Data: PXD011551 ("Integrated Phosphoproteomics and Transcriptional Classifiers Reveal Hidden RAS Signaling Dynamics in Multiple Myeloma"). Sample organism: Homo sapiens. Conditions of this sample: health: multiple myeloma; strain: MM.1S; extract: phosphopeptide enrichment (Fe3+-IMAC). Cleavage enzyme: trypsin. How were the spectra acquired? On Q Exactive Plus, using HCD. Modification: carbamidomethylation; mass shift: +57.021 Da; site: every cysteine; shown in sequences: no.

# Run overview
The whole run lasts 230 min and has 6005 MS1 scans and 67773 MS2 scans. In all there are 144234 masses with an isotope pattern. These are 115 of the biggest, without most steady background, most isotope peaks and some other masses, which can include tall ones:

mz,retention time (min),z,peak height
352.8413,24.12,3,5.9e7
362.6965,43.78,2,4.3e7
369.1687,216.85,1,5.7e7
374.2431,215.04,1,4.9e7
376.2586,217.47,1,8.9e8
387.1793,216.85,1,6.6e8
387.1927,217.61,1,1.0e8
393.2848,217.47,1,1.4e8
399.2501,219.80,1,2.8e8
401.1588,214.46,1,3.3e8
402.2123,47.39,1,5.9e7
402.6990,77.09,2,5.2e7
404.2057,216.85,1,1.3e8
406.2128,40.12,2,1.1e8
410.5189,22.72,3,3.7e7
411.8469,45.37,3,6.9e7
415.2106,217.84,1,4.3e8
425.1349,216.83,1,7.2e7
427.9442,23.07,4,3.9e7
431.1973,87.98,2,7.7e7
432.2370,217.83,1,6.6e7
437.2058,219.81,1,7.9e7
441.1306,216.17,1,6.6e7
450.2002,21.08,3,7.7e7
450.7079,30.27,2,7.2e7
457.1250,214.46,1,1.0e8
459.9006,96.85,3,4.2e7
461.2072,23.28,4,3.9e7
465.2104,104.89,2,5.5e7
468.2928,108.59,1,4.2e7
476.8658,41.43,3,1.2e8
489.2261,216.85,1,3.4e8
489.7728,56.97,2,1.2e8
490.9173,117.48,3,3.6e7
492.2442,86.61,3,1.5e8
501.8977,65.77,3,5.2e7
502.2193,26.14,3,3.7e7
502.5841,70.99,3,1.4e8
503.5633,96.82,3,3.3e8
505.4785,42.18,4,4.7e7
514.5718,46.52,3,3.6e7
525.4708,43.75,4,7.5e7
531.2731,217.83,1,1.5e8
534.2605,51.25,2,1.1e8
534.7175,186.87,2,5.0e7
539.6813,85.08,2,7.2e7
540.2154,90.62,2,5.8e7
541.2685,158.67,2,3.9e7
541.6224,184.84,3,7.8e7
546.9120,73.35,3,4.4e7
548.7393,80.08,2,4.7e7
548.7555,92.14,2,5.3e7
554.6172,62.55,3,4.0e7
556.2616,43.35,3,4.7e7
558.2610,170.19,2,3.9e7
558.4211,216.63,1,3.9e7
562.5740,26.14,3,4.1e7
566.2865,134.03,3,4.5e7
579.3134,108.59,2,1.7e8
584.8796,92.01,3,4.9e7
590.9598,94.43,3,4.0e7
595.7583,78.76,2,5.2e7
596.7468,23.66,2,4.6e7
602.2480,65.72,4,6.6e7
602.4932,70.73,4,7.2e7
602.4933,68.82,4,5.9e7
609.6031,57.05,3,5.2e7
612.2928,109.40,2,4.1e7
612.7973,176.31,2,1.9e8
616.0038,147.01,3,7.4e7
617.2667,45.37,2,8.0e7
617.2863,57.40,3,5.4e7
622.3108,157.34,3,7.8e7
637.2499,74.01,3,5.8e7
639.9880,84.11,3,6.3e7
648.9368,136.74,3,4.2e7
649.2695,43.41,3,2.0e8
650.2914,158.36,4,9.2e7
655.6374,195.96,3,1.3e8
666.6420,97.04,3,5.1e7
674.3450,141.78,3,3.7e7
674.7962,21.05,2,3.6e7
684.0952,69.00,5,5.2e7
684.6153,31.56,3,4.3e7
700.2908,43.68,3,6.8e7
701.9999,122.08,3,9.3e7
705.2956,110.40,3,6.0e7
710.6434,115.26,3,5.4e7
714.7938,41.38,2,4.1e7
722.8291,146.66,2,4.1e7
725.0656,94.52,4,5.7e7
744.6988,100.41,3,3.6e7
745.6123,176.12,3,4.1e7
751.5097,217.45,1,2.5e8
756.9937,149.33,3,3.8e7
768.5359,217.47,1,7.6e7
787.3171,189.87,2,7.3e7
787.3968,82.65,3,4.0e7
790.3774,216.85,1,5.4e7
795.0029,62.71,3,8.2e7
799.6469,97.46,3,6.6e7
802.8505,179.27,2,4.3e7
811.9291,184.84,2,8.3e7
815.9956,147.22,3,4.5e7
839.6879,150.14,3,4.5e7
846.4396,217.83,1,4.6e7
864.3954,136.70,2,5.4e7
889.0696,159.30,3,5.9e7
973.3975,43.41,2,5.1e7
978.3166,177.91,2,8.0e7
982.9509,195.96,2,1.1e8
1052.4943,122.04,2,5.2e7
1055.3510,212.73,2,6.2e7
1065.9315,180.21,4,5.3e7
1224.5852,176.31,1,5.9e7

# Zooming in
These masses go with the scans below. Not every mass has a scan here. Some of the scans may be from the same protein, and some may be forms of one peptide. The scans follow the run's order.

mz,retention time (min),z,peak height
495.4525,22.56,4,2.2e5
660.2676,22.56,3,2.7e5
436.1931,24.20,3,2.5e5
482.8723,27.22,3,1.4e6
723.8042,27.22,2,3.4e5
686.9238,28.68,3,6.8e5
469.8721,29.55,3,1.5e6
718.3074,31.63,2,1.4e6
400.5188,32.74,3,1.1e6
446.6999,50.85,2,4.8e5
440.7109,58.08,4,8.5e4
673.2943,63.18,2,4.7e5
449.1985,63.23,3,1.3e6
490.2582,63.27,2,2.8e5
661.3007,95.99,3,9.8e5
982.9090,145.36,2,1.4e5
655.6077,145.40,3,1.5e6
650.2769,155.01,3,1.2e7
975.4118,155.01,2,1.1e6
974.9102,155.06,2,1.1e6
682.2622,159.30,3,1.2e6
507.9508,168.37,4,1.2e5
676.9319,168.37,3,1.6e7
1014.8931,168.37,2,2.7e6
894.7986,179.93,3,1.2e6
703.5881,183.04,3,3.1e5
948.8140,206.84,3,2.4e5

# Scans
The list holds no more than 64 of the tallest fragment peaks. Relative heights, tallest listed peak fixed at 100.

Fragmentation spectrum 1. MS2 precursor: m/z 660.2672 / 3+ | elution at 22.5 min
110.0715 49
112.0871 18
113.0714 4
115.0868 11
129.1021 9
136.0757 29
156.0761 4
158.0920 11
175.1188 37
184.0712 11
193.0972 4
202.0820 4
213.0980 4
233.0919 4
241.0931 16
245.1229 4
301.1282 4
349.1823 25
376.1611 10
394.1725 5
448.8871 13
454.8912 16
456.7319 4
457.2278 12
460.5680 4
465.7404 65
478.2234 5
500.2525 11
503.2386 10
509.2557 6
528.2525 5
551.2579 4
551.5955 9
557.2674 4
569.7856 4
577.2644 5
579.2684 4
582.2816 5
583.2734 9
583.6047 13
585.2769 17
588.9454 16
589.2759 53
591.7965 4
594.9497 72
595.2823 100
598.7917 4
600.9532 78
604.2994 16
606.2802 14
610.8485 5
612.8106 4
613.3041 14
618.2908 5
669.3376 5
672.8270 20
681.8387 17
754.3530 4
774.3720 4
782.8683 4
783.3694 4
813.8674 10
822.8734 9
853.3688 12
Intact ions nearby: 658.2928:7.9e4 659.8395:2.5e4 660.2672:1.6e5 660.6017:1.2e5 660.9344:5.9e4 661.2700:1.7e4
What it could be:
- GGSGYHS[Phospho]RS[Phospho]PARQESSR [tentative, 40%]
- GGSGY[Phospho]HSRS[Phospho]PARQESSR [speculative, 25%]
- GGS[Phospho]GYHSRS[Phospho]PARQESSR [speculative, 15%]
- GGSGY[Phospho]HS[Phospho]RSPARQESSR [speculative, 5%]
The site of the modification is ambiguous.
Protein: Serine/arginine repetitive matrix protein 2 (SRRM2, Q9UQ35)
Peak identities for the first candidate: 175.1188 [y1]; 349.1823 [y3]; 478.2234 [y4]; 606.2802 [y5]; 465.7404 [y8++]; 202.0820 [b3]; 158.0920 [y1-NH3]; 245.1229 [y2-NH3]; 456.7319 [y8-H2O++]; 457.2278 [y8-NH3++]; 500.2525 [y9-H3PO4++]; 618.2908 [y10-H2O++]; 184.0712 [b3-H2O]; 241.0931 [b4-H2O]; 110.0715 [H immonium]; 112.0871 [R-NH3 immonium]; 136.0757 [Y immonium]

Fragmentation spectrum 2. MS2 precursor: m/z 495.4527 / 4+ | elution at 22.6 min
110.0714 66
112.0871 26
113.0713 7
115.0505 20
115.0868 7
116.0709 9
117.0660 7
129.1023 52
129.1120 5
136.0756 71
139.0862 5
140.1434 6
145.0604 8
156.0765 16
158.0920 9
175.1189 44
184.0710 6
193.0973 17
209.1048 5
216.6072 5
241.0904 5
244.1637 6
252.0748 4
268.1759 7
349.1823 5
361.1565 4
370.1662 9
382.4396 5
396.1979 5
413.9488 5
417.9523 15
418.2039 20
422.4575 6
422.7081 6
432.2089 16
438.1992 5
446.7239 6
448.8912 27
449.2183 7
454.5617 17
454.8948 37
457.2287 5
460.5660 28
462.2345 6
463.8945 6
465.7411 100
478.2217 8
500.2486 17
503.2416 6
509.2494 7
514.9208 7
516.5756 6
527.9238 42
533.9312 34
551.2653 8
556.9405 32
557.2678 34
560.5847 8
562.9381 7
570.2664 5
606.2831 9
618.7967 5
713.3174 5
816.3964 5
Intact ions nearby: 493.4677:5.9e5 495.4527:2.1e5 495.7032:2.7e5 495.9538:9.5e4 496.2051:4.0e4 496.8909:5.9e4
What it could be:
- GGS[Phospho]GYHSRS[Phospho]PARQESSR [tentative, 45%]
- GGSGYHS[Phospho]RS[Phospho]PARQESSR [speculative, 30%]
- GGSGY[Phospho]HSRS[Phospho]PARQESSR [speculative, 15%]
The site of the modification is ambiguous.
Protein: Serine/arginine repetitive matrix protein 2 (SRRM2, Q9UQ35)
Peak identities for the first candidate: 175.1189 [y1]; 349.1823 [y3]; 478.2217 [y4]; 606.2831 [y5]; 465.7411 [y8++]; 115.0505 [b2]; 158.0920 [y1-NH3]; 816.3964 [y7-NH3]; 457.2287 [y8-NH3++]; 500.2486 [y9-H3PO4++]; 184.0710 [b3-H3PO4]; 241.0904 [b4-H3PO4]; 110.0714 [H immonium]; 112.0871 [R-NH3 immonium]; 129.1120 [R immonium]; 136.0756 [Y immonium]

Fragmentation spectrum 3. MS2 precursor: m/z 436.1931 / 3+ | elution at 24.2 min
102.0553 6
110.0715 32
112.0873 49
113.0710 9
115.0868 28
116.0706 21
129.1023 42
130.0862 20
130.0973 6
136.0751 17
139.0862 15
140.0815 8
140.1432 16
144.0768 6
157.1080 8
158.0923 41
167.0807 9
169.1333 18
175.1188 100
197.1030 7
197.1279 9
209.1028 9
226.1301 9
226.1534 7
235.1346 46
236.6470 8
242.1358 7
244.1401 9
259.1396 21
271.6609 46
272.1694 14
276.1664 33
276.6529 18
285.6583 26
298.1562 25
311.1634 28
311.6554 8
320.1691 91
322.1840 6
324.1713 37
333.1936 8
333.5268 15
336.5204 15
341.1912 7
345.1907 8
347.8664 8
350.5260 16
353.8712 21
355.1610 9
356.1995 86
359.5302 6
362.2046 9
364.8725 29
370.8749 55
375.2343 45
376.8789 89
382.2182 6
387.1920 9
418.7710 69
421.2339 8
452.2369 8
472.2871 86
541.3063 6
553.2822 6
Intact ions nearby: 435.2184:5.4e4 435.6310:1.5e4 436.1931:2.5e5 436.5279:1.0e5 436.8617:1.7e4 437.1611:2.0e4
What it could be:
- SRS[Phospho]RTS[Phospho]PVTR [tentative, 60%]
- SRSRT[Phospho]S[Phospho]PVTR [speculative, 25%]
- S[Phospho]RSRTS[Phospho]PVTR [speculative, 15%]
The site of the modification is ambiguous.
Protein: Serine/arginine repetitive matrix protein 2 (SRRM2, Q9UQ35)
Peak identities for the first candidate: 175.1188 [y1]; 276.1664 [y2]; 375.2343 [y3]; 472.2871 [y4]; 236.6470 [y4++]; 244.1401 [b2]; 157.1080 [y1-H2O]; 158.0923 [y1-NH3]; 259.1396 [y2-NH3]; 541.3063 [y5-H3PO4]; 226.1301 [b2-H2O]; 235.1346 [b4-H3PO4++]; 285.6583 [b5-H3PO4++]; 112.0873 [R-NH3 immonium]

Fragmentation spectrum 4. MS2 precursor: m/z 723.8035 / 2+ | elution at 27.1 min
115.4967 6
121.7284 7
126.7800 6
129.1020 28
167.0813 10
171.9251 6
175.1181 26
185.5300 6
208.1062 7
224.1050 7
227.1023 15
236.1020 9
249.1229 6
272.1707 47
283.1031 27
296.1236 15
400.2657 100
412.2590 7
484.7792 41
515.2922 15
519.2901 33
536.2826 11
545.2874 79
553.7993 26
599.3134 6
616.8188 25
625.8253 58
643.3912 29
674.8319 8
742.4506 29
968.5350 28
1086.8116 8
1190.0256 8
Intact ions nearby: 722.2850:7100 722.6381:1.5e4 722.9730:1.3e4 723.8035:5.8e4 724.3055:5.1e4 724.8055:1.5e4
What it could be:
- SGS[Phospho]S[Phospho]PEVKDKPR [tentative, 55%]
- S[Phospho]GSS[Phospho]PEVKDKPR [tentative, 45%]
The site of the modification is ambiguous.
Protein: Serine/arginine repetitive matrix protein 2 (SRRM2, Q9UQ35)
Peak identities for the first candidate: 175.1181 [y1]; 272.1707 [y2]; 400.2657 [y3]; 515.2922 [y4]; 643.3912 [y5]; 742.4506 [y6]; 484.7792 [y8++]; 519.2901 [y9-H3PO4++]; 227.1023 [PE internal]

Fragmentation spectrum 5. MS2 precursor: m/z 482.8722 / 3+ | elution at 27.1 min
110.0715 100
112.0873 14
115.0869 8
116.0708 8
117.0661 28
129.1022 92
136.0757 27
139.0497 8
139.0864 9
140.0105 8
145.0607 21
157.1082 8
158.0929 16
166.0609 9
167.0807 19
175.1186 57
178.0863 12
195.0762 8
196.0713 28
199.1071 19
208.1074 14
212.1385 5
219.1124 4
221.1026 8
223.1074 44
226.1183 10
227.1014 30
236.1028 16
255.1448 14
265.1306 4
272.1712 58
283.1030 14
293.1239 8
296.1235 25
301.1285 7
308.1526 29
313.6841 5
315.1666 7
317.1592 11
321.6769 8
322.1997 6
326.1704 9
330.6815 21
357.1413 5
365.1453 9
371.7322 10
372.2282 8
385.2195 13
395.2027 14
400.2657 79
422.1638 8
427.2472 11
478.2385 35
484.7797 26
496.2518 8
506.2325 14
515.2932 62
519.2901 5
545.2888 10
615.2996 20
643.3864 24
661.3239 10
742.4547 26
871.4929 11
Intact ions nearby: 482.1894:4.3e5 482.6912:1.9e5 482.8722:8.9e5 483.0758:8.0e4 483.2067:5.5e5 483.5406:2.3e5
What it could be:
- SGS[Phospho]S[Phospho]PEVKDKPR [good, 90%]
- S[Phospho]GSS[Phospho]PEVKDKPR [speculative, 10%]
The site of the modification is ambiguous.
Protein: Serine/arginine repetitive matrix protein 2 (SRRM2, Q9UQ35)
Peak identities for the first candidate: 175.1186 [y1]; 272.1712 [y2]; 400.2657 [y3]; 515.2932 [y4]; 643.3864 [y5]; 322.1997 [y5++]; 742.4547 [y6]; 371.7322 [y6++]; 871.4929 [y7]; 484.7797 [y8++]; 145.0607 [b2]; 157.1082 [y1-H2O]; 158.0929 [y1-NH3]; 255.1448 [y2-NH3]; 313.6841 [y5-NH3++]; 427.2472 [y7-H2O++]; 519.2901 [y9-H3PO4++]; 117.0661 [a2]; 326.1704 [PEV internal]; 112.0873 [R-NH3 immonium]

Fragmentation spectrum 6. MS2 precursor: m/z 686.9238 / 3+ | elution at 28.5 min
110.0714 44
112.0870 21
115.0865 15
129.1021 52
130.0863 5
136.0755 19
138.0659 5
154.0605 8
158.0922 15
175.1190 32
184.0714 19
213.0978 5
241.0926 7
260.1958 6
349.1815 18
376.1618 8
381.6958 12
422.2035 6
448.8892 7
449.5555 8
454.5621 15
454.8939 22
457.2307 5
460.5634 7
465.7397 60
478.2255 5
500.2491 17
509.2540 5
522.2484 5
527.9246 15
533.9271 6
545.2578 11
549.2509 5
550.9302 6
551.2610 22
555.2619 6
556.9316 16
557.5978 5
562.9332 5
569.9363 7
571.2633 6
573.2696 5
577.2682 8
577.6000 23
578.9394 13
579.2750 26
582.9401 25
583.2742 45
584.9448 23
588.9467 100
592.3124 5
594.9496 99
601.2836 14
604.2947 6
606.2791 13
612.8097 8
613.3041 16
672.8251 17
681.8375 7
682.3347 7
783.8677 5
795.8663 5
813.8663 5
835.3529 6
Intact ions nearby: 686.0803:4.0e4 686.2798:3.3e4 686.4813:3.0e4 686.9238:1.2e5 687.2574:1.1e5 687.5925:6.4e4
What it could be:
- GGS[Phospho]GYHS[Phospho]RS[Phospho]PARQESSR [tentative, 45%]
- GGS[Phospho]GY[Phospho]HSRS[Phospho]PARQESSR [speculative, 30%]
- GGSGY[Phospho]HS[Phospho]RS[Phospho]PARQESSR [speculative, 15%]
The site of the modification is ambiguous.
Protein: Serine/arginine repetitive matrix protein 2 (SRRM2, Q9UQ35)
Peak identities for the first candidate: 175.1190 [y1]; 349.1815 [y3]; 478.2255 [y4]; 606.2791 [y5]; 381.6958 [y6++]; 465.7397 [y8++]; 158.0922 [y1-NH3]; 457.2307 [y8-NH3++]; 500.2491 [y9-H3PO4++]; 184.0714 [b3-H3PO4]; 241.0926 [b4-H3PO4]; 110.0714 [H immonium]; 112.0870 [R-NH3 immonium]; 136.0755 [Y immonium]

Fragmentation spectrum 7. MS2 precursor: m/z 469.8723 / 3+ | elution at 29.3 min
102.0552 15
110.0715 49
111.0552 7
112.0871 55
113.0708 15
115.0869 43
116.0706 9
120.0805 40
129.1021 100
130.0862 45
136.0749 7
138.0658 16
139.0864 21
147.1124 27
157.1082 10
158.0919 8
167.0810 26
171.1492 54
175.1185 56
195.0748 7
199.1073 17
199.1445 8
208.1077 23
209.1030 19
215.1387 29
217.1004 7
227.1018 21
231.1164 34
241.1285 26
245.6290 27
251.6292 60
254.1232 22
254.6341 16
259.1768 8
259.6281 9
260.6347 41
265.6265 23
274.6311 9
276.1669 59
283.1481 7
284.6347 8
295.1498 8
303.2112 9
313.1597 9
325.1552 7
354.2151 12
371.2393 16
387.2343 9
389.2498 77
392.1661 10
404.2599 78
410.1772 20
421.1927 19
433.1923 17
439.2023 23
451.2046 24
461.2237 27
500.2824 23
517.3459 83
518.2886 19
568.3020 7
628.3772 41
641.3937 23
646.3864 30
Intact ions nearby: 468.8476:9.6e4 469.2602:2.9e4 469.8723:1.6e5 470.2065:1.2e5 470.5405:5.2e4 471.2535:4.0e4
What it could be:
- SSRS[Phospho]S[Phospho]PELTRK [tentative, 40%]
- SS[Phospho]RSS[Phospho]PELTRK [speculative, 25%]
- S[Phospho]SRSS[Phospho]PELTRK [speculative, 25%]
The site of the modification is ambiguous.
Protein: Serine/arginine repetitive matrix protein 2 (SRRM2, Q9UQ35)
Peak identities for the first candidate: 147.1124 [y1]; 303.2112 [y2]; 404.2599 [y3]; 517.3459 [y4]; 259.1768 [y4++]; 646.3864 [y5]; 129.1021 [y1-H2O]; 130.0862 [y1-NH3]; 387.2343 [y3-NH3]; 628.3772 [y5-H2O]; 313.1597 [b3-H2O]; 371.2393 [LTR internal]; 500.2824 [ELTR internal]; 102.0552 [E immonium]; 112.0871 [R-NH3 immonium]

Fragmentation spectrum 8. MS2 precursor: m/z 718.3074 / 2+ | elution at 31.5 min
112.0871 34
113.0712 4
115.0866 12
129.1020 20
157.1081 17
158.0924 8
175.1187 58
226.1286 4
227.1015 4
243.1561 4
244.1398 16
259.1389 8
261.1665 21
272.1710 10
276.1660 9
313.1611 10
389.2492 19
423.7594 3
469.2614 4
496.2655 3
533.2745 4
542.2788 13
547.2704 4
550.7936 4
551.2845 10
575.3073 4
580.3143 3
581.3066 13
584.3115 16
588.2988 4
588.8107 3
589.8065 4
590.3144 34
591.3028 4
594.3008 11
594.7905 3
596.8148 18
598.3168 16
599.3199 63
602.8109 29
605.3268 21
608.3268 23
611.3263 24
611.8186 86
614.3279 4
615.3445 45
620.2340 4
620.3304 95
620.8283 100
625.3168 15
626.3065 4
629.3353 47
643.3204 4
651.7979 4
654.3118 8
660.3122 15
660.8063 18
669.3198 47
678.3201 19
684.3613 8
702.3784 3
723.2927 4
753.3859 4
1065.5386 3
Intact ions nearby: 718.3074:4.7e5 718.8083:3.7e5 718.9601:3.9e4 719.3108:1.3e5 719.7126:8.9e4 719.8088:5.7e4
What it could be:
- RSS[Phospho]RSS[Phospho]PELTR [speculative, 35%]
- RSS[Phospho]RS[Phospho]SPELTR [speculative, 25%]
- RS[Phospho]SRSS[Phospho]PELTR [speculative, 20%]
- RS[Phospho]SRS[Phospho]SPELTR [speculative, 15%]
The site of the modification is ambiguous.
Protein: Serine/arginine repetitive matrix protein 2 (SRRM2, Q9UQ35)
Peak identities for the first candidate: 175.1187 [y1]; 276.1660 [y2]; 389.2492 [y3]; 615.3445 [y5]; 244.1398 [b2]; 157.1081 [y1-H2O]; 158.0924 [y1-NH3]; 259.1389 [y2-NH3]; 598.3168 [y5-NH3]; 684.3613 [y6-H3PO4]; 226.1286 [b2-H2O]; 313.1611 [b3-H3PO4]; 469.2614 [b4-H3PO4]; 723.2927 [b6-H3PO4]; 669.3198 [parent-H3PO4++]; 112.0871 [R-NH3 immonium]

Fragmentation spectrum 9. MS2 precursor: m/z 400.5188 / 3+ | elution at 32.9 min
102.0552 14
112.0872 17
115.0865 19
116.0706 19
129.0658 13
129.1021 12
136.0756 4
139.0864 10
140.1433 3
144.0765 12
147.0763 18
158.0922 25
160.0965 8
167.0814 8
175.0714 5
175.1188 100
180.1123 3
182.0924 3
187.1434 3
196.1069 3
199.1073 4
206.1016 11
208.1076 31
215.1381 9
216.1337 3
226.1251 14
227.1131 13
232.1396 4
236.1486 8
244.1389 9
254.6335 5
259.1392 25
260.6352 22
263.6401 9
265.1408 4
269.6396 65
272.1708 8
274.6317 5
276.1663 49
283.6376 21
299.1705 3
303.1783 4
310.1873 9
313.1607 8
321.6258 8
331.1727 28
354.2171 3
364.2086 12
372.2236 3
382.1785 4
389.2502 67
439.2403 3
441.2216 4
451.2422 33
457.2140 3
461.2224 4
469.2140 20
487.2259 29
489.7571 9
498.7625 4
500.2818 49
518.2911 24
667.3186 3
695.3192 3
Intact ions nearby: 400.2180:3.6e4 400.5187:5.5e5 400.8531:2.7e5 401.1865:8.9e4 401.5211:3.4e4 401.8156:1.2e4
What it could be:
- SSRSS[Phospho]PELTR [fair, 80%]
- SSRS[Phospho]SPELTR [speculative, 15%]
The site of the modification is ambiguous.
Protein: Serine/arginine repetitive matrix protein 2 (SRRM2, Q9UQ35)
Peak identities for the first candidate: 175.1188 [y1]; 276.1663 [y2]; 389.2502 [y3]; 518.2911 [y4]; 175.0714 [b2]; 331.1727 [b3]; 158.0922 [y1-NH3]; 259.1392 [y2-NH3]; 372.2236 [y3-NH3]; 500.2818 [y4-H2O]; 299.1705 [y5-H2O++]; 313.1607 [b3-H2O]; 487.2259 [b5-H3PO4]; 147.0763 [a2]; 303.1783 [a3]; 187.1434 [LT-CO internal]; 215.1381 [LT internal]; 244.1389 [SR internal]; 102.0552 [E immonium]; 112.0872 [R-NH3 immonium]

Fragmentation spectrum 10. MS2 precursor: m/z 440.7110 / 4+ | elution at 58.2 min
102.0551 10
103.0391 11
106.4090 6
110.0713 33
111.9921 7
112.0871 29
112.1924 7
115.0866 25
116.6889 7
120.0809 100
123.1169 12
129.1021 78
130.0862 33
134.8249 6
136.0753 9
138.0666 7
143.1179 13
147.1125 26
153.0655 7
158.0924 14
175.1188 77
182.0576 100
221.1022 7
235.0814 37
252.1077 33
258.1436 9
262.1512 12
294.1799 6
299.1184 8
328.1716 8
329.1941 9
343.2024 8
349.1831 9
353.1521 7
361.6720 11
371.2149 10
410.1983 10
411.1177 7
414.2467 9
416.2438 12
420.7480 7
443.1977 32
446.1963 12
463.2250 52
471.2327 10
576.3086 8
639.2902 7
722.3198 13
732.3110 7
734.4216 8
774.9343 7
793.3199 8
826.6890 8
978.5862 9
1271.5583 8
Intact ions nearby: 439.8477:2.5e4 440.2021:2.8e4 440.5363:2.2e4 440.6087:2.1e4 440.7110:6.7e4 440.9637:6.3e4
What it could be:
- NHSGSRT[Phospho]PPVALNSSR [tentative, 50%]
- NHS[Phospho]GSRTPPVALNSSR [speculative, 30%]
- NHSGS[Phospho]RTPPVALNSSR [speculative, 20%]
The site of the modification is ambiguous.
Protein: Serine/arginine repetitive matrix protein 2 (SRRM2, Q9UQ35)
Peak identities for the first candidate: 175.1188 [y1]; 262.1512 [y2]; 349.1831 [y3]; 463.2250 [y4]; 576.3086 [y5]; 252.1077 [b2]; 639.2902 [b6]; 158.0924 [y1-NH3]; 446.1963 [y4-NH3]; 235.0814 [b2-NH3]; 361.6720 [b7-H3PO4++]; 410.1983 [b8-H3PO4++]; 294.1799 [PPV internal]; 110.0713 [H immonium]; 112.0871 [R-NH3 immonium]

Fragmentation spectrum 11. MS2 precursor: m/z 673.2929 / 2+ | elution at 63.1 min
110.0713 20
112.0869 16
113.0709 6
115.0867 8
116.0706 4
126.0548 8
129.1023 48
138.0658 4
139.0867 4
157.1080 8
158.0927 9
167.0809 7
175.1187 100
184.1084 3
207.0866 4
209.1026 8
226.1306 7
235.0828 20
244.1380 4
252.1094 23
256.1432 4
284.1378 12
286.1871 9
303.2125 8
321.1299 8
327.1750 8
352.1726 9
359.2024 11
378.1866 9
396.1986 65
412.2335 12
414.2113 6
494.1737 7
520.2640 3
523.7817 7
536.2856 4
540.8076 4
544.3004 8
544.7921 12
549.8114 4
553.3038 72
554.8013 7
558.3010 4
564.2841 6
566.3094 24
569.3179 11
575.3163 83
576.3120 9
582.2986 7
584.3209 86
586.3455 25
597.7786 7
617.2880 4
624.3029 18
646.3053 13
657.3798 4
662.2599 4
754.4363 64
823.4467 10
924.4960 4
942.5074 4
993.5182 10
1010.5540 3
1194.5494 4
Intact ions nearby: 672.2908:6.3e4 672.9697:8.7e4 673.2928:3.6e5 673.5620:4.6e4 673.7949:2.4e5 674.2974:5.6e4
What it could be:
- S[Phospho]RTS[Phospho]PAPWKR [firm, 98%]
Protein: Serine/arginine repetitive matrix protein 2 (SRRM2, Q9UQ35)
Peak identities: 175.1187 [y1]; 303.2125 [y2]; 586.3455 [y4]; 657.3798 [y5]; 754.4363 [y6]; 157.1080 [y1-H2O]; 158.0927 [y1-NH3]; 286.1871 [y2-NH3]; 569.3179 [y4-NH3]; 823.4467 [y7-H3PO4]; 412.2335 [y7-H3PO4++]; 924.4960 [y8-H3PO4]; 540.8076 [y9-H3PO4++]; 226.1306 [b2-H3PO4]; 327.1750 [b3-H3PO4]; 494.1737 [b4-H3PO4]; 662.2599 [b6-H3PO4]; 624.3029 [parent-H3PO4++]; 112.0869 [R-NH3 immonium]

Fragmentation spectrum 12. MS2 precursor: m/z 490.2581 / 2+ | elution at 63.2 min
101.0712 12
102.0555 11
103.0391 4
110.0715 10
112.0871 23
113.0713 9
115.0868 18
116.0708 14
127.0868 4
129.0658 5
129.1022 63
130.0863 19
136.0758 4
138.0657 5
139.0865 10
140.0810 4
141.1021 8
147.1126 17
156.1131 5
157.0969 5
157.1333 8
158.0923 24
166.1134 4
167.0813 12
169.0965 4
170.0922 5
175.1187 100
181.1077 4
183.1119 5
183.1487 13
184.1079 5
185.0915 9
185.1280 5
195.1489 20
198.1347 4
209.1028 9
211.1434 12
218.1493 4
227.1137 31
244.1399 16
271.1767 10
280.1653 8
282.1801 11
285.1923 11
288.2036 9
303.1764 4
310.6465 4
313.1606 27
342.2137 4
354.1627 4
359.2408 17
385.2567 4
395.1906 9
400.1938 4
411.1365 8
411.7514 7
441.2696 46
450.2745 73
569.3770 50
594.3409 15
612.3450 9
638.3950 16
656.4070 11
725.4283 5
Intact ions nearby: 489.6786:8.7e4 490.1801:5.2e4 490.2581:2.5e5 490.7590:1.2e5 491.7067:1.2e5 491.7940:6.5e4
What it could be:
- SRS[Phospho]PLAIR [firm, 99%]
Protein: Serine/arginine repetitive matrix protein 2 (SRRM2, Q9UQ35)
Peak identities: 175.1187 [y1]; 288.2036 [y2]; 359.2408 [y3]; 569.3770 [y5]; 285.1923 [y5++]; 244.1399 [b2]; 411.1365 [b3]; 158.0923 [y1-NH3]; 271.1767 [y2-NH3]; 342.2137 [y3-NH3]; 638.3950 [y6-H3PO4]; 227.1137 [b2-NH3]; 313.1606 [b3-H3PO4]; 594.3409 [b6-H3PO4]; 441.2696 [parent-H3PO4++]; 157.1333 [LA-CO internal]; 183.1487 [PL-CO internal]; 185.1280 [LA internal]; 211.1434 [PL internal]; 282.1801 [PLA internal]; 112.0871 [R-NH3 immonium]

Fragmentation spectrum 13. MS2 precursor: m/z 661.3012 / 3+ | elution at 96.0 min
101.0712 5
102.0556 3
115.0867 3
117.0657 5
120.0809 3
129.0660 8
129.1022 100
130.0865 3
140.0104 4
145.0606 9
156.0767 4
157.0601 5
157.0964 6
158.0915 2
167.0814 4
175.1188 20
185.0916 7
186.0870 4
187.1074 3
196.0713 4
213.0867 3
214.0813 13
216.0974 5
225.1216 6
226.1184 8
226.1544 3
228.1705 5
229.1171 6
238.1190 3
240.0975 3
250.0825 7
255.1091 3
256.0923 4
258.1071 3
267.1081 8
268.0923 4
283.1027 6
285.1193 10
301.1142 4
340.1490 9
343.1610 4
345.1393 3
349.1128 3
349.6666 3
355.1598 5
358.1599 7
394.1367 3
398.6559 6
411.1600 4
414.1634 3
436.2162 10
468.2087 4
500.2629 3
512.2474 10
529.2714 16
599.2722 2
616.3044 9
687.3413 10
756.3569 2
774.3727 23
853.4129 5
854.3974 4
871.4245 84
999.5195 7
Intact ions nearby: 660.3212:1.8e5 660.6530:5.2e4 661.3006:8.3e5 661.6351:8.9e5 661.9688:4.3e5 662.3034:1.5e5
What it could be:
- SGS[Phospho]SQELDVKPSASPQER [fair, 75%]
- SGSS[Phospho]QELDVKPSASPQER [speculative, 20%]
- S[Phospho]GSSQELDVKPSASPQER [speculative, 5%]
The site of the modification is ambiguous.
Protein: Serine/arginine repetitive matrix protein 2 (SRRM2, Q9UQ35)
Peak identities for the first candidate: 175.1188 [y1]; 529.2714 [y4]; 616.3044 [y5]; 687.3413 [y6]; 774.3727 [y7]; 871.4245 [y8]; 436.2162 [y8++]; 999.5195 [y9]; 500.2629 [y9++]; 145.0606 [b2]; 158.0915 [y1-NH3]; 512.2474 [y4-NH3]; 599.2722 [y5-NH3]; 756.3569 [y7-H2O]; 853.4129 [y8-H2O]; 854.3974 [y8-NH3]; 214.0813 [b3-H3PO4]; 301.1142 [b4-H3PO4]; 117.0657 [a2]; 157.0964 [PS-CO internal]; 167.0814 [PS-H2O internal]; 185.0916 [PS internal]; 216.0974 [SQ internal]; 226.1184 [PQ internal]; 226.1544 [KP internal]; 228.1705 [VK internal]; 229.1171 [LD internal]; 240.0975 [QE-H2O internal]; 258.1071 [QE internal]; 340.1490 [ELD-H2O internal]; 343.1610 [PSAS internal]; 345.1393 [SQE internal]; 355.1598 [PQE internal]; 358.1599 [ELD internal]; 101.0712 [Q immonium]; 102.0556 [E immonium]

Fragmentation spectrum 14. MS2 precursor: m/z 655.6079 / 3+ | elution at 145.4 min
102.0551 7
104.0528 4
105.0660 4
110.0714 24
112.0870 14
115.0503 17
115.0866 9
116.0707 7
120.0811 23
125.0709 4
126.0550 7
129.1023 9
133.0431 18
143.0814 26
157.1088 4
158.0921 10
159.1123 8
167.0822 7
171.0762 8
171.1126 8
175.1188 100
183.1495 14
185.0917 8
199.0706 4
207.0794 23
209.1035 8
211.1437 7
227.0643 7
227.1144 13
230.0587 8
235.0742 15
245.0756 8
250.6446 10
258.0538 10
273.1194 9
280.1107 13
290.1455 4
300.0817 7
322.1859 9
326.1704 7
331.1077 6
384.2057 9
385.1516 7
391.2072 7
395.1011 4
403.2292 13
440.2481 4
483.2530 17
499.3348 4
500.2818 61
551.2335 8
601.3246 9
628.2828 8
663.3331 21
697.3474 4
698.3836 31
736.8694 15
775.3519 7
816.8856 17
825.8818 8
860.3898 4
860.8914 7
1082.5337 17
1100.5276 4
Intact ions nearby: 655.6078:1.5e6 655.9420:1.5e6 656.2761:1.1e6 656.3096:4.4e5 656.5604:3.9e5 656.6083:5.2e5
What it could be:
- M[Oxidation]SCFSRPSMS[Phospho]PTPLDR [good, 95%]
Protein: Serine/arginine repetitive matrix protein 2 (SRRM2, Q9UQ35)
Peak identities: 175.1188 [y1]; 290.1455 [y2]; 403.2292 [y3]; 500.2818 [y4]; 250.6446 [y4++]; 601.3246 [y5]; 698.3836 [y6]; 235.0742 [b2]; 395.1011 [b3]; 157.1088 [y1-H2O]; 158.0921 [y1-NH3]; 273.1194 [y2-NH3]; 483.2530 [y4-NH3]; 384.2057 [y7-H3PO4++]; 1082.5337 [y10-H3PO4]; 663.3331 [y12-H3PO4++]; 736.8694 [y13-H3PO4++]; 816.8856 [y14-H3PO4++]; 171.0762 [b2-CH4SO]; 331.1077 [b3-CH4SO]; 207.0794 [a2]; 167.0822 [PS-H2O internal]; 183.1495 [PL-CO internal]; 185.0917 [PS internal]; 211.1437 [PL internal]; 326.1704 [PLD internal]; 391.2072 [FSR internal]; 104.0528 [M immonium]; 112.0870 [R-NH3 immonium]; 120.0811 [F immonium]; 133.0431 [C(cam) immonium]

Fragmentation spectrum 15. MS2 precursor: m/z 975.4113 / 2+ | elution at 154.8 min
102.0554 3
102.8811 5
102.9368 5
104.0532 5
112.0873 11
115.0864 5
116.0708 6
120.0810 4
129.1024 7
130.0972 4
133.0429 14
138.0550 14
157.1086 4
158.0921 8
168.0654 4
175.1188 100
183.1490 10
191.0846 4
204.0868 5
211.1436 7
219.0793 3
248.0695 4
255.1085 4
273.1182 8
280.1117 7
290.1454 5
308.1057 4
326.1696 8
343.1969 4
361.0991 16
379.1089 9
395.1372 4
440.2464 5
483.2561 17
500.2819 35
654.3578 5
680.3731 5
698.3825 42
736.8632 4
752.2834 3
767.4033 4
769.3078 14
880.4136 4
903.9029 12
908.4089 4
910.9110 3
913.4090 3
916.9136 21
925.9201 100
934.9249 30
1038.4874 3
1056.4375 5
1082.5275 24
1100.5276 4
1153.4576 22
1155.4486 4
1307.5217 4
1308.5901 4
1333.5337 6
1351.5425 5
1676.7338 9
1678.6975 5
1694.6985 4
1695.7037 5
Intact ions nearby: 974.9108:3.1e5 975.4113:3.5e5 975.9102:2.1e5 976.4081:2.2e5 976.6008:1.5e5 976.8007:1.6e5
What it could be:
- MSCFSRPSMS[Phospho]PTPLDR as its M+1 isotope [firm, 98%]
Protein: Serine/arginine repetitive matrix protein 2 (SRRM2, Q9UQ35)
Peak identities: 175.1188 [y1]; 290.1454 [y2]; 500.2819 [y4]; 698.3825 [y6]; 219.0793 [b2]; 379.1089 [b3]; 769.3078 [b6]; 157.1086 [y1-H2O]; 158.0921 [y1-NH3]; 273.1182 [y2-NH3]; 483.2561 [y4-NH3]; 680.3731 [y6-H2O]; 767.4033 [y7-H3PO4]; 1082.5275 [y10-H3PO4]; 736.8632 [y13-H3PO4++]; 361.0991 [b3-H2O]; 752.2834 [b6-NH3]; 1153.4576 [b10-H3PO4]; 1676.7338 [b15-H3PO4]; 191.0846 [a2]; 925.9201 [parent-H3PO4++]; 183.1490 [PL-CO internal]; 211.1436 [PL internal]; 248.0695 [SC internal]; 280.1117 [CF-CO internal]; 308.1057 [CF internal]; 326.1696 [PLD internal]; 395.1372 [SCF internal]; 104.0532 [M immonium]; 112.0873 [R-NH3 immonium]; 120.0810 [F immonium]; 133.0429 [C(cam) immonium]

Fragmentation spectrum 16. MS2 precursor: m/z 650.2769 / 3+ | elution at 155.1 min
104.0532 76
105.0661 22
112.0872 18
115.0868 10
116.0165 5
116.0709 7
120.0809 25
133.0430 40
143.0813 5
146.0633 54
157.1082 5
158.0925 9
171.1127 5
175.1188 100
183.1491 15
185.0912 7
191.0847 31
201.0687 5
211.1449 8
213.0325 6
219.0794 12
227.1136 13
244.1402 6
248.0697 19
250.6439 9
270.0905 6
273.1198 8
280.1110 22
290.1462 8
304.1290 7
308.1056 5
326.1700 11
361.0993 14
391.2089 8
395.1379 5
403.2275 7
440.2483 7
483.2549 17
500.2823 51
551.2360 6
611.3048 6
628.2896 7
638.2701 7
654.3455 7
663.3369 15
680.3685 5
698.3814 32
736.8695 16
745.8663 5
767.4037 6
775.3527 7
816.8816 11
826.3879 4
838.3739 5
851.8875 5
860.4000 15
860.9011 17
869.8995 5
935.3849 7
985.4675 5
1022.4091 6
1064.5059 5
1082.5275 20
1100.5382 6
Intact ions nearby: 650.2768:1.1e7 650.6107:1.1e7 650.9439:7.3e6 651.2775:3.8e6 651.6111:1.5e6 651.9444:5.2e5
Against scan 14, the neutral mass is about 15.99 Da lighter. Recurring here: scan 14's y1, y2, y3, y4, y4++ and y6. Shifted by that mass: that scan's b2 to 219.0794.
What it could be:
- MSCFSRPSMS[Phospho]PTPLDR [good, 90%]
- MSCFSRPS[Phospho]MSPTPLDR [speculative, 5%]
The site of the modification is ambiguous.
Protein: Serine/arginine repetitive matrix protein 2 (SRRM2, Q9UQ35)
Peak identities for the first candidate: 175.1188 [y1]; 290.1462 [y2]; 403.2275 [y3]; 500.2823 [y4]; 250.6439 [y4++]; 698.3814 [y6]; 219.0794 [b2]; 157.1082 [y1-H2O]; 158.0925 [y1-NH3]; 273.1198 [y2-NH3]; 483.2549 [y4-NH3]; 680.3685 [y6-H2O]; 767.4037 [y7-H3PO4]; 985.4675 [y9-H3PO4]; 1082.5275 [y10-H3PO4]; 663.3369 [y12-H3PO4++]; 736.8695 [y13-H3PO4++]; 816.8816 [y14-H3PO4++]; 860.4000 [y15-H3PO4++]; 201.0687 [b2-H2O]; 361.0993 [b3-H2O]; 935.3849 [b8-H2O]; 191.0847 [a2]; 183.1491 [PL-CO internal]; 185.0912 [PS internal]; 211.1449 [PL internal]; 244.1402 [SR internal]; 248.0697 [SC internal]; 280.1110 [CF-CO internal]; 308.1056 [CF internal]; 326.1700 [PLD internal]; 391.2089 [FSR internal]; 395.1379 [SCF internal]; 551.2360 [CFSR internal]; 104.0532 [M immonium]; 112.0872 [R-NH3 immonium]; 120.0809 [F immonium]; 133.0430 [C(cam) immonium]; 860.9011 [y15-H3PO4++ isotope]

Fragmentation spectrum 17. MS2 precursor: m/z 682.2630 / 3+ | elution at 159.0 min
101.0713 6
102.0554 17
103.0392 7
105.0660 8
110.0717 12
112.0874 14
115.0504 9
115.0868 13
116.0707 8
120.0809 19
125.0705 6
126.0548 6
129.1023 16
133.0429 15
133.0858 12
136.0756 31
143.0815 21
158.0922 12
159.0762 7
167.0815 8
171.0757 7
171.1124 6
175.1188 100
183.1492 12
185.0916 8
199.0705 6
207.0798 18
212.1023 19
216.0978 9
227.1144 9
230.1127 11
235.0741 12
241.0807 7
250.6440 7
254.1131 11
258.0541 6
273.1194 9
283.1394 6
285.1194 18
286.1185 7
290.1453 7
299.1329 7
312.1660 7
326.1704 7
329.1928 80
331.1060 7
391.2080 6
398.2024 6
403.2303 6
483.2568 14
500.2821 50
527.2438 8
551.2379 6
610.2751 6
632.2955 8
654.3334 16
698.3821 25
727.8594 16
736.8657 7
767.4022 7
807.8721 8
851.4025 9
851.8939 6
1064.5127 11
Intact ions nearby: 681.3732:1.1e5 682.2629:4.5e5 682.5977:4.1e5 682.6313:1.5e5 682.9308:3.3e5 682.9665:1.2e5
What it could be:
- M[Oxidation]S[Phospho]CFSRPSMS[Phospho]PTPLDR [speculative, 30%]
- M[Oxidation]SCFSRPS[Phospho]MS[Phospho]PTPLDR [speculative, 30%]
- M[Oxidation]SCFS[Phospho]RPSMS[Phospho]PTPLDR [speculative, 20%]
The site of the modification is ambiguous.
Protein: Serine/arginine repetitive matrix protein 2 (SRRM2, Q9UQ35), if the peptide is right
Peak identities for the first candidate: 175.1188 [y1]; 290.1453 [y2]; 403.2303 [y3]; 500.2821 [y4]; 250.6440 [y4++]; 698.3821 [y6]; 158.0922 [y1-NH3]; 273.1194 [y2-NH3]; 483.2568 [y4-NH3]; 767.4022 [y7-H3PO4]; 736.8657 [y13-H3PO4++]; 326.1704 [PLD internal]; 391.2080 [FSR internal]; 551.2379 [CFSR internal]; 112.0874 [R-NH3 immonium]; 120.0809 [F immonium]; 133.0429 [C(cam) immonium]

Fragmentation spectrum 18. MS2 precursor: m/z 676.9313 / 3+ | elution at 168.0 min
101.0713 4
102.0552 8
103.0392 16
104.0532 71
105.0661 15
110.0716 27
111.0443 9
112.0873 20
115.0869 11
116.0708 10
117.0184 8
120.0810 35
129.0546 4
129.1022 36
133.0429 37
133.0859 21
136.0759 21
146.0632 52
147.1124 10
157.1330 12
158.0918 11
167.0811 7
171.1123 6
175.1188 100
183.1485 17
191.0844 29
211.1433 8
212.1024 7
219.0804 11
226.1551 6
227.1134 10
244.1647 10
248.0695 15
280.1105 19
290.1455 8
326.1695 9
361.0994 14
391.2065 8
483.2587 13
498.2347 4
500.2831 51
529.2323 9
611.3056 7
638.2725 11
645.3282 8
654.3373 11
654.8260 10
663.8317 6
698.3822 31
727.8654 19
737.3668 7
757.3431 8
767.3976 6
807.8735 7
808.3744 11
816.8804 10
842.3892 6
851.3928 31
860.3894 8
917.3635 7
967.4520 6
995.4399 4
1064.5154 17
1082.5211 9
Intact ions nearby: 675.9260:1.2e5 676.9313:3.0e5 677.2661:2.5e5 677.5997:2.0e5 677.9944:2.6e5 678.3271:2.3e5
What it could be:
- MS[Phospho]CFSRPSMS[Phospho]PTPLDR [tentative, 40%]
- MSCFS[Phospho]RPSMS[Phospho]PTPLDR [speculative, 30%]
- MSCFSRPS[Phospho]MS[Phospho]PTPLDR [speculative, 15%]
The site of the modification is ambiguous.
Protein: Serine/arginine repetitive matrix protein 2 (SRRM2, Q9UQ35)
Peak identities for the first candidate: 175.1188 [y1]; 290.1455 [y2]; 500.2831 [y4]; 698.3822 [y6]; 158.0918 [y1-NH3]; 483.2587 [y4-NH3]; 767.3976 [y7-H3PO4]; 1082.5211 [y10-H3PO4]; 816.8804 [y14-H3PO4++]; 361.0994 [b3-H3PO4]; 326.1695 [PLD internal]; 391.2065 [FSR internal]; 104.0532 [M immonium]; 112.0873 [R-NH3 immonium]; 120.0810 [F immonium]; 133.0429 [C(cam) immonium]

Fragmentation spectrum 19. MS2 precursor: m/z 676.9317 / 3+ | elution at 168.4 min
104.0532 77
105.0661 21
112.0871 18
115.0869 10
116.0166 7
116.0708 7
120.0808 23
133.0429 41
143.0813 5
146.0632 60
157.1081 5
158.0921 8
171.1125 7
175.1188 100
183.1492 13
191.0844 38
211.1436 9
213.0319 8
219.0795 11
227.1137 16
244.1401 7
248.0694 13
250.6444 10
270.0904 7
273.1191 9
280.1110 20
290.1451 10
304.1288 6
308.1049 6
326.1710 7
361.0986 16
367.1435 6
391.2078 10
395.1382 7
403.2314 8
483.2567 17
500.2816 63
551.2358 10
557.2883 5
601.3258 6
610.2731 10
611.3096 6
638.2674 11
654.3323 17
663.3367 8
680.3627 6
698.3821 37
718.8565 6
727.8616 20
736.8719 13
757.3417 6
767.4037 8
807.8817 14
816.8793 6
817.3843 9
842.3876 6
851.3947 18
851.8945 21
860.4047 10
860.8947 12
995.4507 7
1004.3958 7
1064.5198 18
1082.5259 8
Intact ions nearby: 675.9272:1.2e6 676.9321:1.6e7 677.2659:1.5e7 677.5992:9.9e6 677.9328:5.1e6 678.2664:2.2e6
Against scan 16, the neutral mass is about 79.96 Da heavier. Recurring here: scan 16's y1, y2, y3, y4, y4++ and y6.
What it could be:
- MS[Phospho]CFSRPSMS[Phospho]PTPLDR [good, 90%]
- MS[Phospho]CFSRPS[Phospho]MSPTPLDR [speculative, 5%]
The site of the modification is ambiguous.
Protein: Serine/arginine repetitive matrix protein 2 (SRRM2, Q9UQ35)
Peak identities for the first candidate: 175.1188 [y1]; 290.1451 [y2]; 403.2314 [y3]; 500.2816 [y4]; 250.6444 [y4++]; 601.3258 [y5]; 698.3821 [y6]; 157.1081 [y1-H2O]; 158.0921 [y1-NH3]; 273.1191 [y2-NH3]; 483.2567 [y4-NH3]; 767.4037 [y7-H3PO4]; 1082.5259 [y10-H3PO4]; 663.3367 [y12-H3PO4++]; 736.8719 [y13-H3PO4++]; 816.8793 [y14-H3PO4++]; 361.0986 [b3-H3PO4]; 183.1492 [PL-CO internal]; 191.0844 [SM-CO internal]; 211.1436 [PL internal]; 219.0795 [SM internal]; 244.1401 [SR internal]; 280.1110 [CF-CO internal]; 308.1049 [CF internal]; 326.1710 [PLD internal]; 391.2078 [FSR internal]; 395.1382 [CFS internal]; 551.2358 [CFSR internal]; 104.0532 [M immonium]; 112.0871 [R-NH3 immonium]; 120.0808 [F immonium]; 133.0429 [C(cam) immonium]; 817.3843 [y14-H3PO4++ isotope]

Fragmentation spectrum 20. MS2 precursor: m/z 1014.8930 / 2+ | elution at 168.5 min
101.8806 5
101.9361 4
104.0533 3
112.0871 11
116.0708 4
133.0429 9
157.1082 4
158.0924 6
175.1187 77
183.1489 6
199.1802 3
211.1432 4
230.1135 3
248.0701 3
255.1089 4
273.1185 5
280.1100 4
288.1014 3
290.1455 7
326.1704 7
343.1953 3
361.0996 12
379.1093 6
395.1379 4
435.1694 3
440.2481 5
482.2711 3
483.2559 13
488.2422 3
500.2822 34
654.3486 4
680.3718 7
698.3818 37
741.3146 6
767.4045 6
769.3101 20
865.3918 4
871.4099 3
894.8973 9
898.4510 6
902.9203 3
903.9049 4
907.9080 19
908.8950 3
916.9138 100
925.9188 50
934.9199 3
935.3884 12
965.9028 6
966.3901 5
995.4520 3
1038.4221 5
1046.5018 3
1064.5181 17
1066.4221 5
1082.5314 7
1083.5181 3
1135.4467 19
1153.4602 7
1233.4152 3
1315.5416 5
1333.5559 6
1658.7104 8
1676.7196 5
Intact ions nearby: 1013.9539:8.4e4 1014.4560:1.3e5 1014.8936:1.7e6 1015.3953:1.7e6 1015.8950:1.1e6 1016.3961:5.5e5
Same neutral mass as scan 19, in a different charge state and at about the same time. A modification may sit on another residue here, which would move the fragments between the two sites. The peaks in common include scan 19's y1, y2, y4 and y6.
What it could be:
- MSCFSRPS[Phospho]MS[Phospho]PTPLDR [fair, 80%]
- MSCFS[Phospho]RPSMS[Phospho]PTPLDR [speculative, 10%]
- MSCFSRPS[Phospho]MSPT[Phospho]PLDR [speculative, 5%]
The site of the modification is ambiguous.
Protein: Serine/arginine repetitive matrix protein 2 (SRRM2, Q9UQ35)
Peak identities for the first candidate: 175.1187 [y1]; 290.1455 [y2]; 500.2822 [y4]; 698.3818 [y6]; 379.1093 [b3]; 769.3101 [b6]; 157.1082 [y1-H2O]; 158.0924 [y1-NH3]; 273.1185 [y2-NH3]; 482.2711 [y4-H2O]; 483.2559 [y4-NH3]; 680.3718 [y6-H2O]; 767.4045 [y7-H3PO4]; 898.4510 [y8-H3PO4]; 361.0996 [b3-H2O]; 935.3884 [b8-H3PO4]; 1066.4221 [b9-H3PO4]; 1233.4152 [b10-H3PO4]; 741.3146 [a6]; 965.9028 [parent-H3PO4++]; 183.1489 [PL-CO internal]; 211.1432 [PL internal]; 248.0701 [SC internal]; 326.1704 [PLD internal]; 395.1379 [SCF internal]; 104.0533 [M immonium]; 112.0871 [R-NH3 immonium]; 133.0429 [C(cam) immonium]

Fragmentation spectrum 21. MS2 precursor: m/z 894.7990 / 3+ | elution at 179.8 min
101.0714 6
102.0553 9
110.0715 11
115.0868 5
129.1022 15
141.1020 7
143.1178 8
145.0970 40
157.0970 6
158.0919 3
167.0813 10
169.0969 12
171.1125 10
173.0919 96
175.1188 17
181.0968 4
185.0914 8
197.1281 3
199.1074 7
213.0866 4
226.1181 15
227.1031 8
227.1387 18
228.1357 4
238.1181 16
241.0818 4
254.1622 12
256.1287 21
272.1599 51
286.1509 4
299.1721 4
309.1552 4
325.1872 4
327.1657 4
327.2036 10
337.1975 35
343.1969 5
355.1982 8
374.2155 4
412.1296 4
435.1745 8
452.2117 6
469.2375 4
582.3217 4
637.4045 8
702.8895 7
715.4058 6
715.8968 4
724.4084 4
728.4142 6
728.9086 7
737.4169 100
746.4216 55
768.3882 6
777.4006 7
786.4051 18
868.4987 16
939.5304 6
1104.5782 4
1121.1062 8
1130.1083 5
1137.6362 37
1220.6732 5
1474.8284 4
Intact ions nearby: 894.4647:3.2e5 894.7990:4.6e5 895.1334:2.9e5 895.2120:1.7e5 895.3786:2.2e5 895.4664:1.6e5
What it could be:
- TAVAPSAVNLADPRT[Phospho]PTAPAVNLAGAR as its M+1 isotope [good, 85%]
Protein: Serine/arginine repetitive matrix protein 2 (SRRM2, Q9UQ35)
Peak identities: 175.1188 [y1]; 374.2155 [y4]; 868.4987 [y9]; 939.5304 [y10]; 1137.6362 [y12]; 786.4051 [y15++]; 173.0919 [b2]; 272.1599 [b3]; 343.1969 [b4]; 158.0919 [y1-NH3]; 286.1509 [y3-NH3]; 1220.6732 [y13-H3PO4]; 737.4169 [y15-H3PO4++]; 777.4006 [y15-H2O++]; 1121.1062 [y23-H3PO4++]; 325.1872 [b4-H2O]; 145.0970 [a2]; 141.1020 [AP-CO internal]; 143.1178 [AV-CO internal]; 157.0970 [PS-CO internal]; 167.0813 [PS-H2O internal]; 169.0969 [AP internal]; 171.1125 [AV internal]; 181.0968 [PT-H2O internal]; 185.0914 [PS internal]; 199.1074 [PT internal]; 213.0866 [DP internal]; 228.1357 [NL internal]; 238.1181 [APS-H2O internal]; 254.1622 [PR internal]; 256.1287 [APS internal]; 299.1721 [NLA internal]; 327.1657 [APSA internal]; 327.2036 [VNL internal]; 355.1982 [VAPS internal]; 435.1745 [PRT[Phospho] internal]; 469.2375 [PSAVN internal]; 582.3217 [PSAVNL internal]

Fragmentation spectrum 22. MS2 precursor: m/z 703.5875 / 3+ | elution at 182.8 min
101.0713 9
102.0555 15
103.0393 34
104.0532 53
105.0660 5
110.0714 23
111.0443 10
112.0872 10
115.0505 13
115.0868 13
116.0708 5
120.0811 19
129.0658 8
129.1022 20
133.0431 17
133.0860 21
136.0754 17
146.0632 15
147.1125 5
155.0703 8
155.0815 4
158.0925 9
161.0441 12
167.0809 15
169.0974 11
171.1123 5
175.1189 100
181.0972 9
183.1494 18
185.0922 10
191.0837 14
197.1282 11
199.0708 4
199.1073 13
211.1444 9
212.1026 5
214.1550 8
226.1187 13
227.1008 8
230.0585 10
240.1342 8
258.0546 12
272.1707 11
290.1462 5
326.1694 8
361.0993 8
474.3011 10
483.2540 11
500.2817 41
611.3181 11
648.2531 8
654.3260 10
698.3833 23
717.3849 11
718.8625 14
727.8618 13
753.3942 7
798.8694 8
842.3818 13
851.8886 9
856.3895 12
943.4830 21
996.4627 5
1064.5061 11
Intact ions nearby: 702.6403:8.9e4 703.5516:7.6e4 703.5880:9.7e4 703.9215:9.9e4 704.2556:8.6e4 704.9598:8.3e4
What it could be:
- MS[Phospho]CFSRPS[Phospho]MS[Phospho]PTPLDR [speculative, 35%]
- MS[Phospho]CFS[Phospho]RPSMS[Phospho]PTPLDR [speculative, 25%]
- MSCFS[Phospho]RPS[Phospho]MS[Phospho]PTPLDR [speculative, 20%]
The site of the modification is ambiguous.
Protein: Serine/arginine repetitive matrix protein 2 (SRRM2, Q9UQ35), if the peptide is right
Peak identities for the first candidate: 175.1189 [y1]; 290.1462 [y2]; 500.2817 [y4]; 698.3833 [y6]; 158.0925 [y1-NH3]; 483.2540 [y4-NH3]; 361.0993 [b3-H3PO4]; 326.1694 [PLD internal]; 104.0532 [M immonium]; 112.0872 [R-NH3 immonium]; 120.0811 [F immonium]; 133.0431 [C(cam) immonium]

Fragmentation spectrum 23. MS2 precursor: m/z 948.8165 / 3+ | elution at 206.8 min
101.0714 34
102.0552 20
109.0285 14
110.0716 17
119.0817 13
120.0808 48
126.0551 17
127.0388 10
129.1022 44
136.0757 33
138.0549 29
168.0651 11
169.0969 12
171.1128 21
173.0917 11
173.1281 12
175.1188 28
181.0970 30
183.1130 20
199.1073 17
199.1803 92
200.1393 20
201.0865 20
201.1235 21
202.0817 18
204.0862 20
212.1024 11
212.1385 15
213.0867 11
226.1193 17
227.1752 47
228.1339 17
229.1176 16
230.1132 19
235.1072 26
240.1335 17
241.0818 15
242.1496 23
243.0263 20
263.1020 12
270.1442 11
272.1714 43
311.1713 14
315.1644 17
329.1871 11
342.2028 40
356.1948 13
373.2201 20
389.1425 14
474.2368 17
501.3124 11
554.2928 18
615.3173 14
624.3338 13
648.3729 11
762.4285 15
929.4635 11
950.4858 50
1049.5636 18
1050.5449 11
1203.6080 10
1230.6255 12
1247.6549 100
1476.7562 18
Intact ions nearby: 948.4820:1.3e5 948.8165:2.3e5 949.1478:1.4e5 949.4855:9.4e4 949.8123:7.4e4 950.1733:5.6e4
What it could be:
- LLDFGS[Phospho]LSNLQVTQPTVGMNFKTPR as its M+1 isotope [good, 90%]
Protein: Small ribosomal subunit protein eS17 (RPS17, P08708)
Peak identities: 175.1188 [y1]; 272.1714 [y2]; 373.2201 [y3]; 501.3124 [y4]; 648.3729 [y5]; 762.4285 [y6]; 950.4858 [y8]; 1049.5636 [y9]; 1247.6549 [y11]; 624.3338 [y11++]; 1476.7562 [y13]; 227.1752 [b2]; 342.2028 [b3]; 356.1948 [y3-NH3]; 1230.6255 [y11-NH3]; 615.3173 [b6-H3PO4]; 929.4635 [b9-H3PO4]; 199.1803 [a2]; 171.1128 [PT-CO internal]; 173.1281 [LS-CO internal]; 181.0970 [PT-H2O internal]; 183.1130 [LS-H2O internal]; 199.1073 [PT internal]; 200.1393 [NL-CO internal]; 201.1235 [LS internal]; 202.0817 [SN internal]; 212.1024 [TQ-H2O internal]; 226.1193 [QP internal]; 228.1339 [NL internal]; 229.1176 [LD internal]; 230.1132 [TQ internal]; 235.1072 [DF-CO internal]; 242.1496 [LQ internal]; 263.1020 [DF internal]; 315.1644 [LSN internal]; 101.0714 [Q immonium]; 120.0808 [F immonium]

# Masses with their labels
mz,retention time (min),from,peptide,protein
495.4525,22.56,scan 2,GGS[Phospho]GYHSRS[Phospho]PARQESSR (site uncertain),SRRM2
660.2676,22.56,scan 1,GGSGYHS[Phospho]RS[Phospho]PARQESSR (site uncertain),SRRM2
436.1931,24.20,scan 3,SRS[Phospho]RTS[Phospho]PVTR (site uncertain),SRRM2
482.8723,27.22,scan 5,SGS[Phospho]S[Phospho]PEVKDKPR (site uncertain),SRRM2
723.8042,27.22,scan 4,SGS[Phospho]S[Phospho]PEVKDKPR (site uncertain),SRRM2
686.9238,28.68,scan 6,GGS[Phospho]GYHS[Phospho]RS[Phospho]PARQESSR (site uncertain),SRRM2
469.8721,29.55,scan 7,SSRS[Phospho]S[Phospho]PELTRK (site uncertain),SRRM2
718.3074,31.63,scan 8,RSS[Phospho]RSS[Phospho]PELTR (site uncertain),SRRM2
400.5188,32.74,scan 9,SSRSS[Phospho]PELTR (site uncertain),SRRM2
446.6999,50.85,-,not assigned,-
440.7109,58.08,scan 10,NHSGSRT[Phospho]PPVALNSSR (site uncertain),SRRM2
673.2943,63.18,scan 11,S[Phospho]RTS[Phospho]PAPWKR,SRRM2
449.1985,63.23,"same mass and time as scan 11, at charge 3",S[Phospho]RTS[Phospho]PAPWKR,SRRM2
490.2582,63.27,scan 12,SRS[Phospho]PLAIR,SRRM2
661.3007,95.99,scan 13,SGS[Phospho]SQELDVKPSASPQER (site uncertain),SRRM2
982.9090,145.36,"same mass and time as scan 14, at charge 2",M[Oxidation]SCFSRPSMS[Phospho]PTPLDR,SRRM2
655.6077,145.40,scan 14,M[Oxidation]SCFSRPSMS[Phospho]PTPLDR,SRRM2
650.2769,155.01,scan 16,MSCFSRPSMS[Phospho]PTPLDR (site uncertain),SRRM2
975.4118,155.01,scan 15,MSCFSRPSMS[Phospho]PTPLDR as its M+1 isotope,SRRM2
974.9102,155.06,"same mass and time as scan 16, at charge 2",MSCFSRPSMS[Phospho]PTPLDR (site uncertain),SRRM2
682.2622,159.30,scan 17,M[Oxidation]S[Phospho]CFSRPSMS[Phospho]PTPLDR (only a guess),"SRRM2, if the peptide is right"
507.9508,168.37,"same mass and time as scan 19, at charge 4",MS[Phospho]CFSRPSMS[Phospho]PTPLDR (site uncertain),SRRM2
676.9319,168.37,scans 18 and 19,MS[Phospho]CFSRPSMS[Phospho]PTPLDR (site uncertain),SRRM2
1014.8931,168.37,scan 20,MSCFSRPS[Phospho]MS[Phospho]PTPLDR (site uncertain),SRRM2
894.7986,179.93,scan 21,TAVAPSAVNLADPRT[Phospho]PTAPAVNLAGAR as its M+1 isotope,SRRM2
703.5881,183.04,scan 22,MS[Phospho]CFSRPS[Phospho]MS[Phospho]PTPLDR (only a guess),"SRRM2, if the peptide is right"
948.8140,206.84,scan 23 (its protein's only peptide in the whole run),LLDFGS[Phospho]LSNLQVTQPTVGMNFKTPR as its M+1 isotope,RPS17 (rests on one peptide)

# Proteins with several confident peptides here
- Scans 1, 2, 3, 4, 5, 6, 7, 8, 9, 10, 11, 12, 13, 14, 15, 16, 18, 19, 20 and 21: 12 peptides of Serine/arginine repetitive matrix protein 2 (SRRM2, Q9UQ35). These scans cover residues 1539-1556, 1598-1609, 1689-1700, 1816-1832, 1854-1863, 1982-1991, 2044-2051, 2098-2129 and 2275-2301 of its 2752 residues. Scans 17 and 22 may belong here too.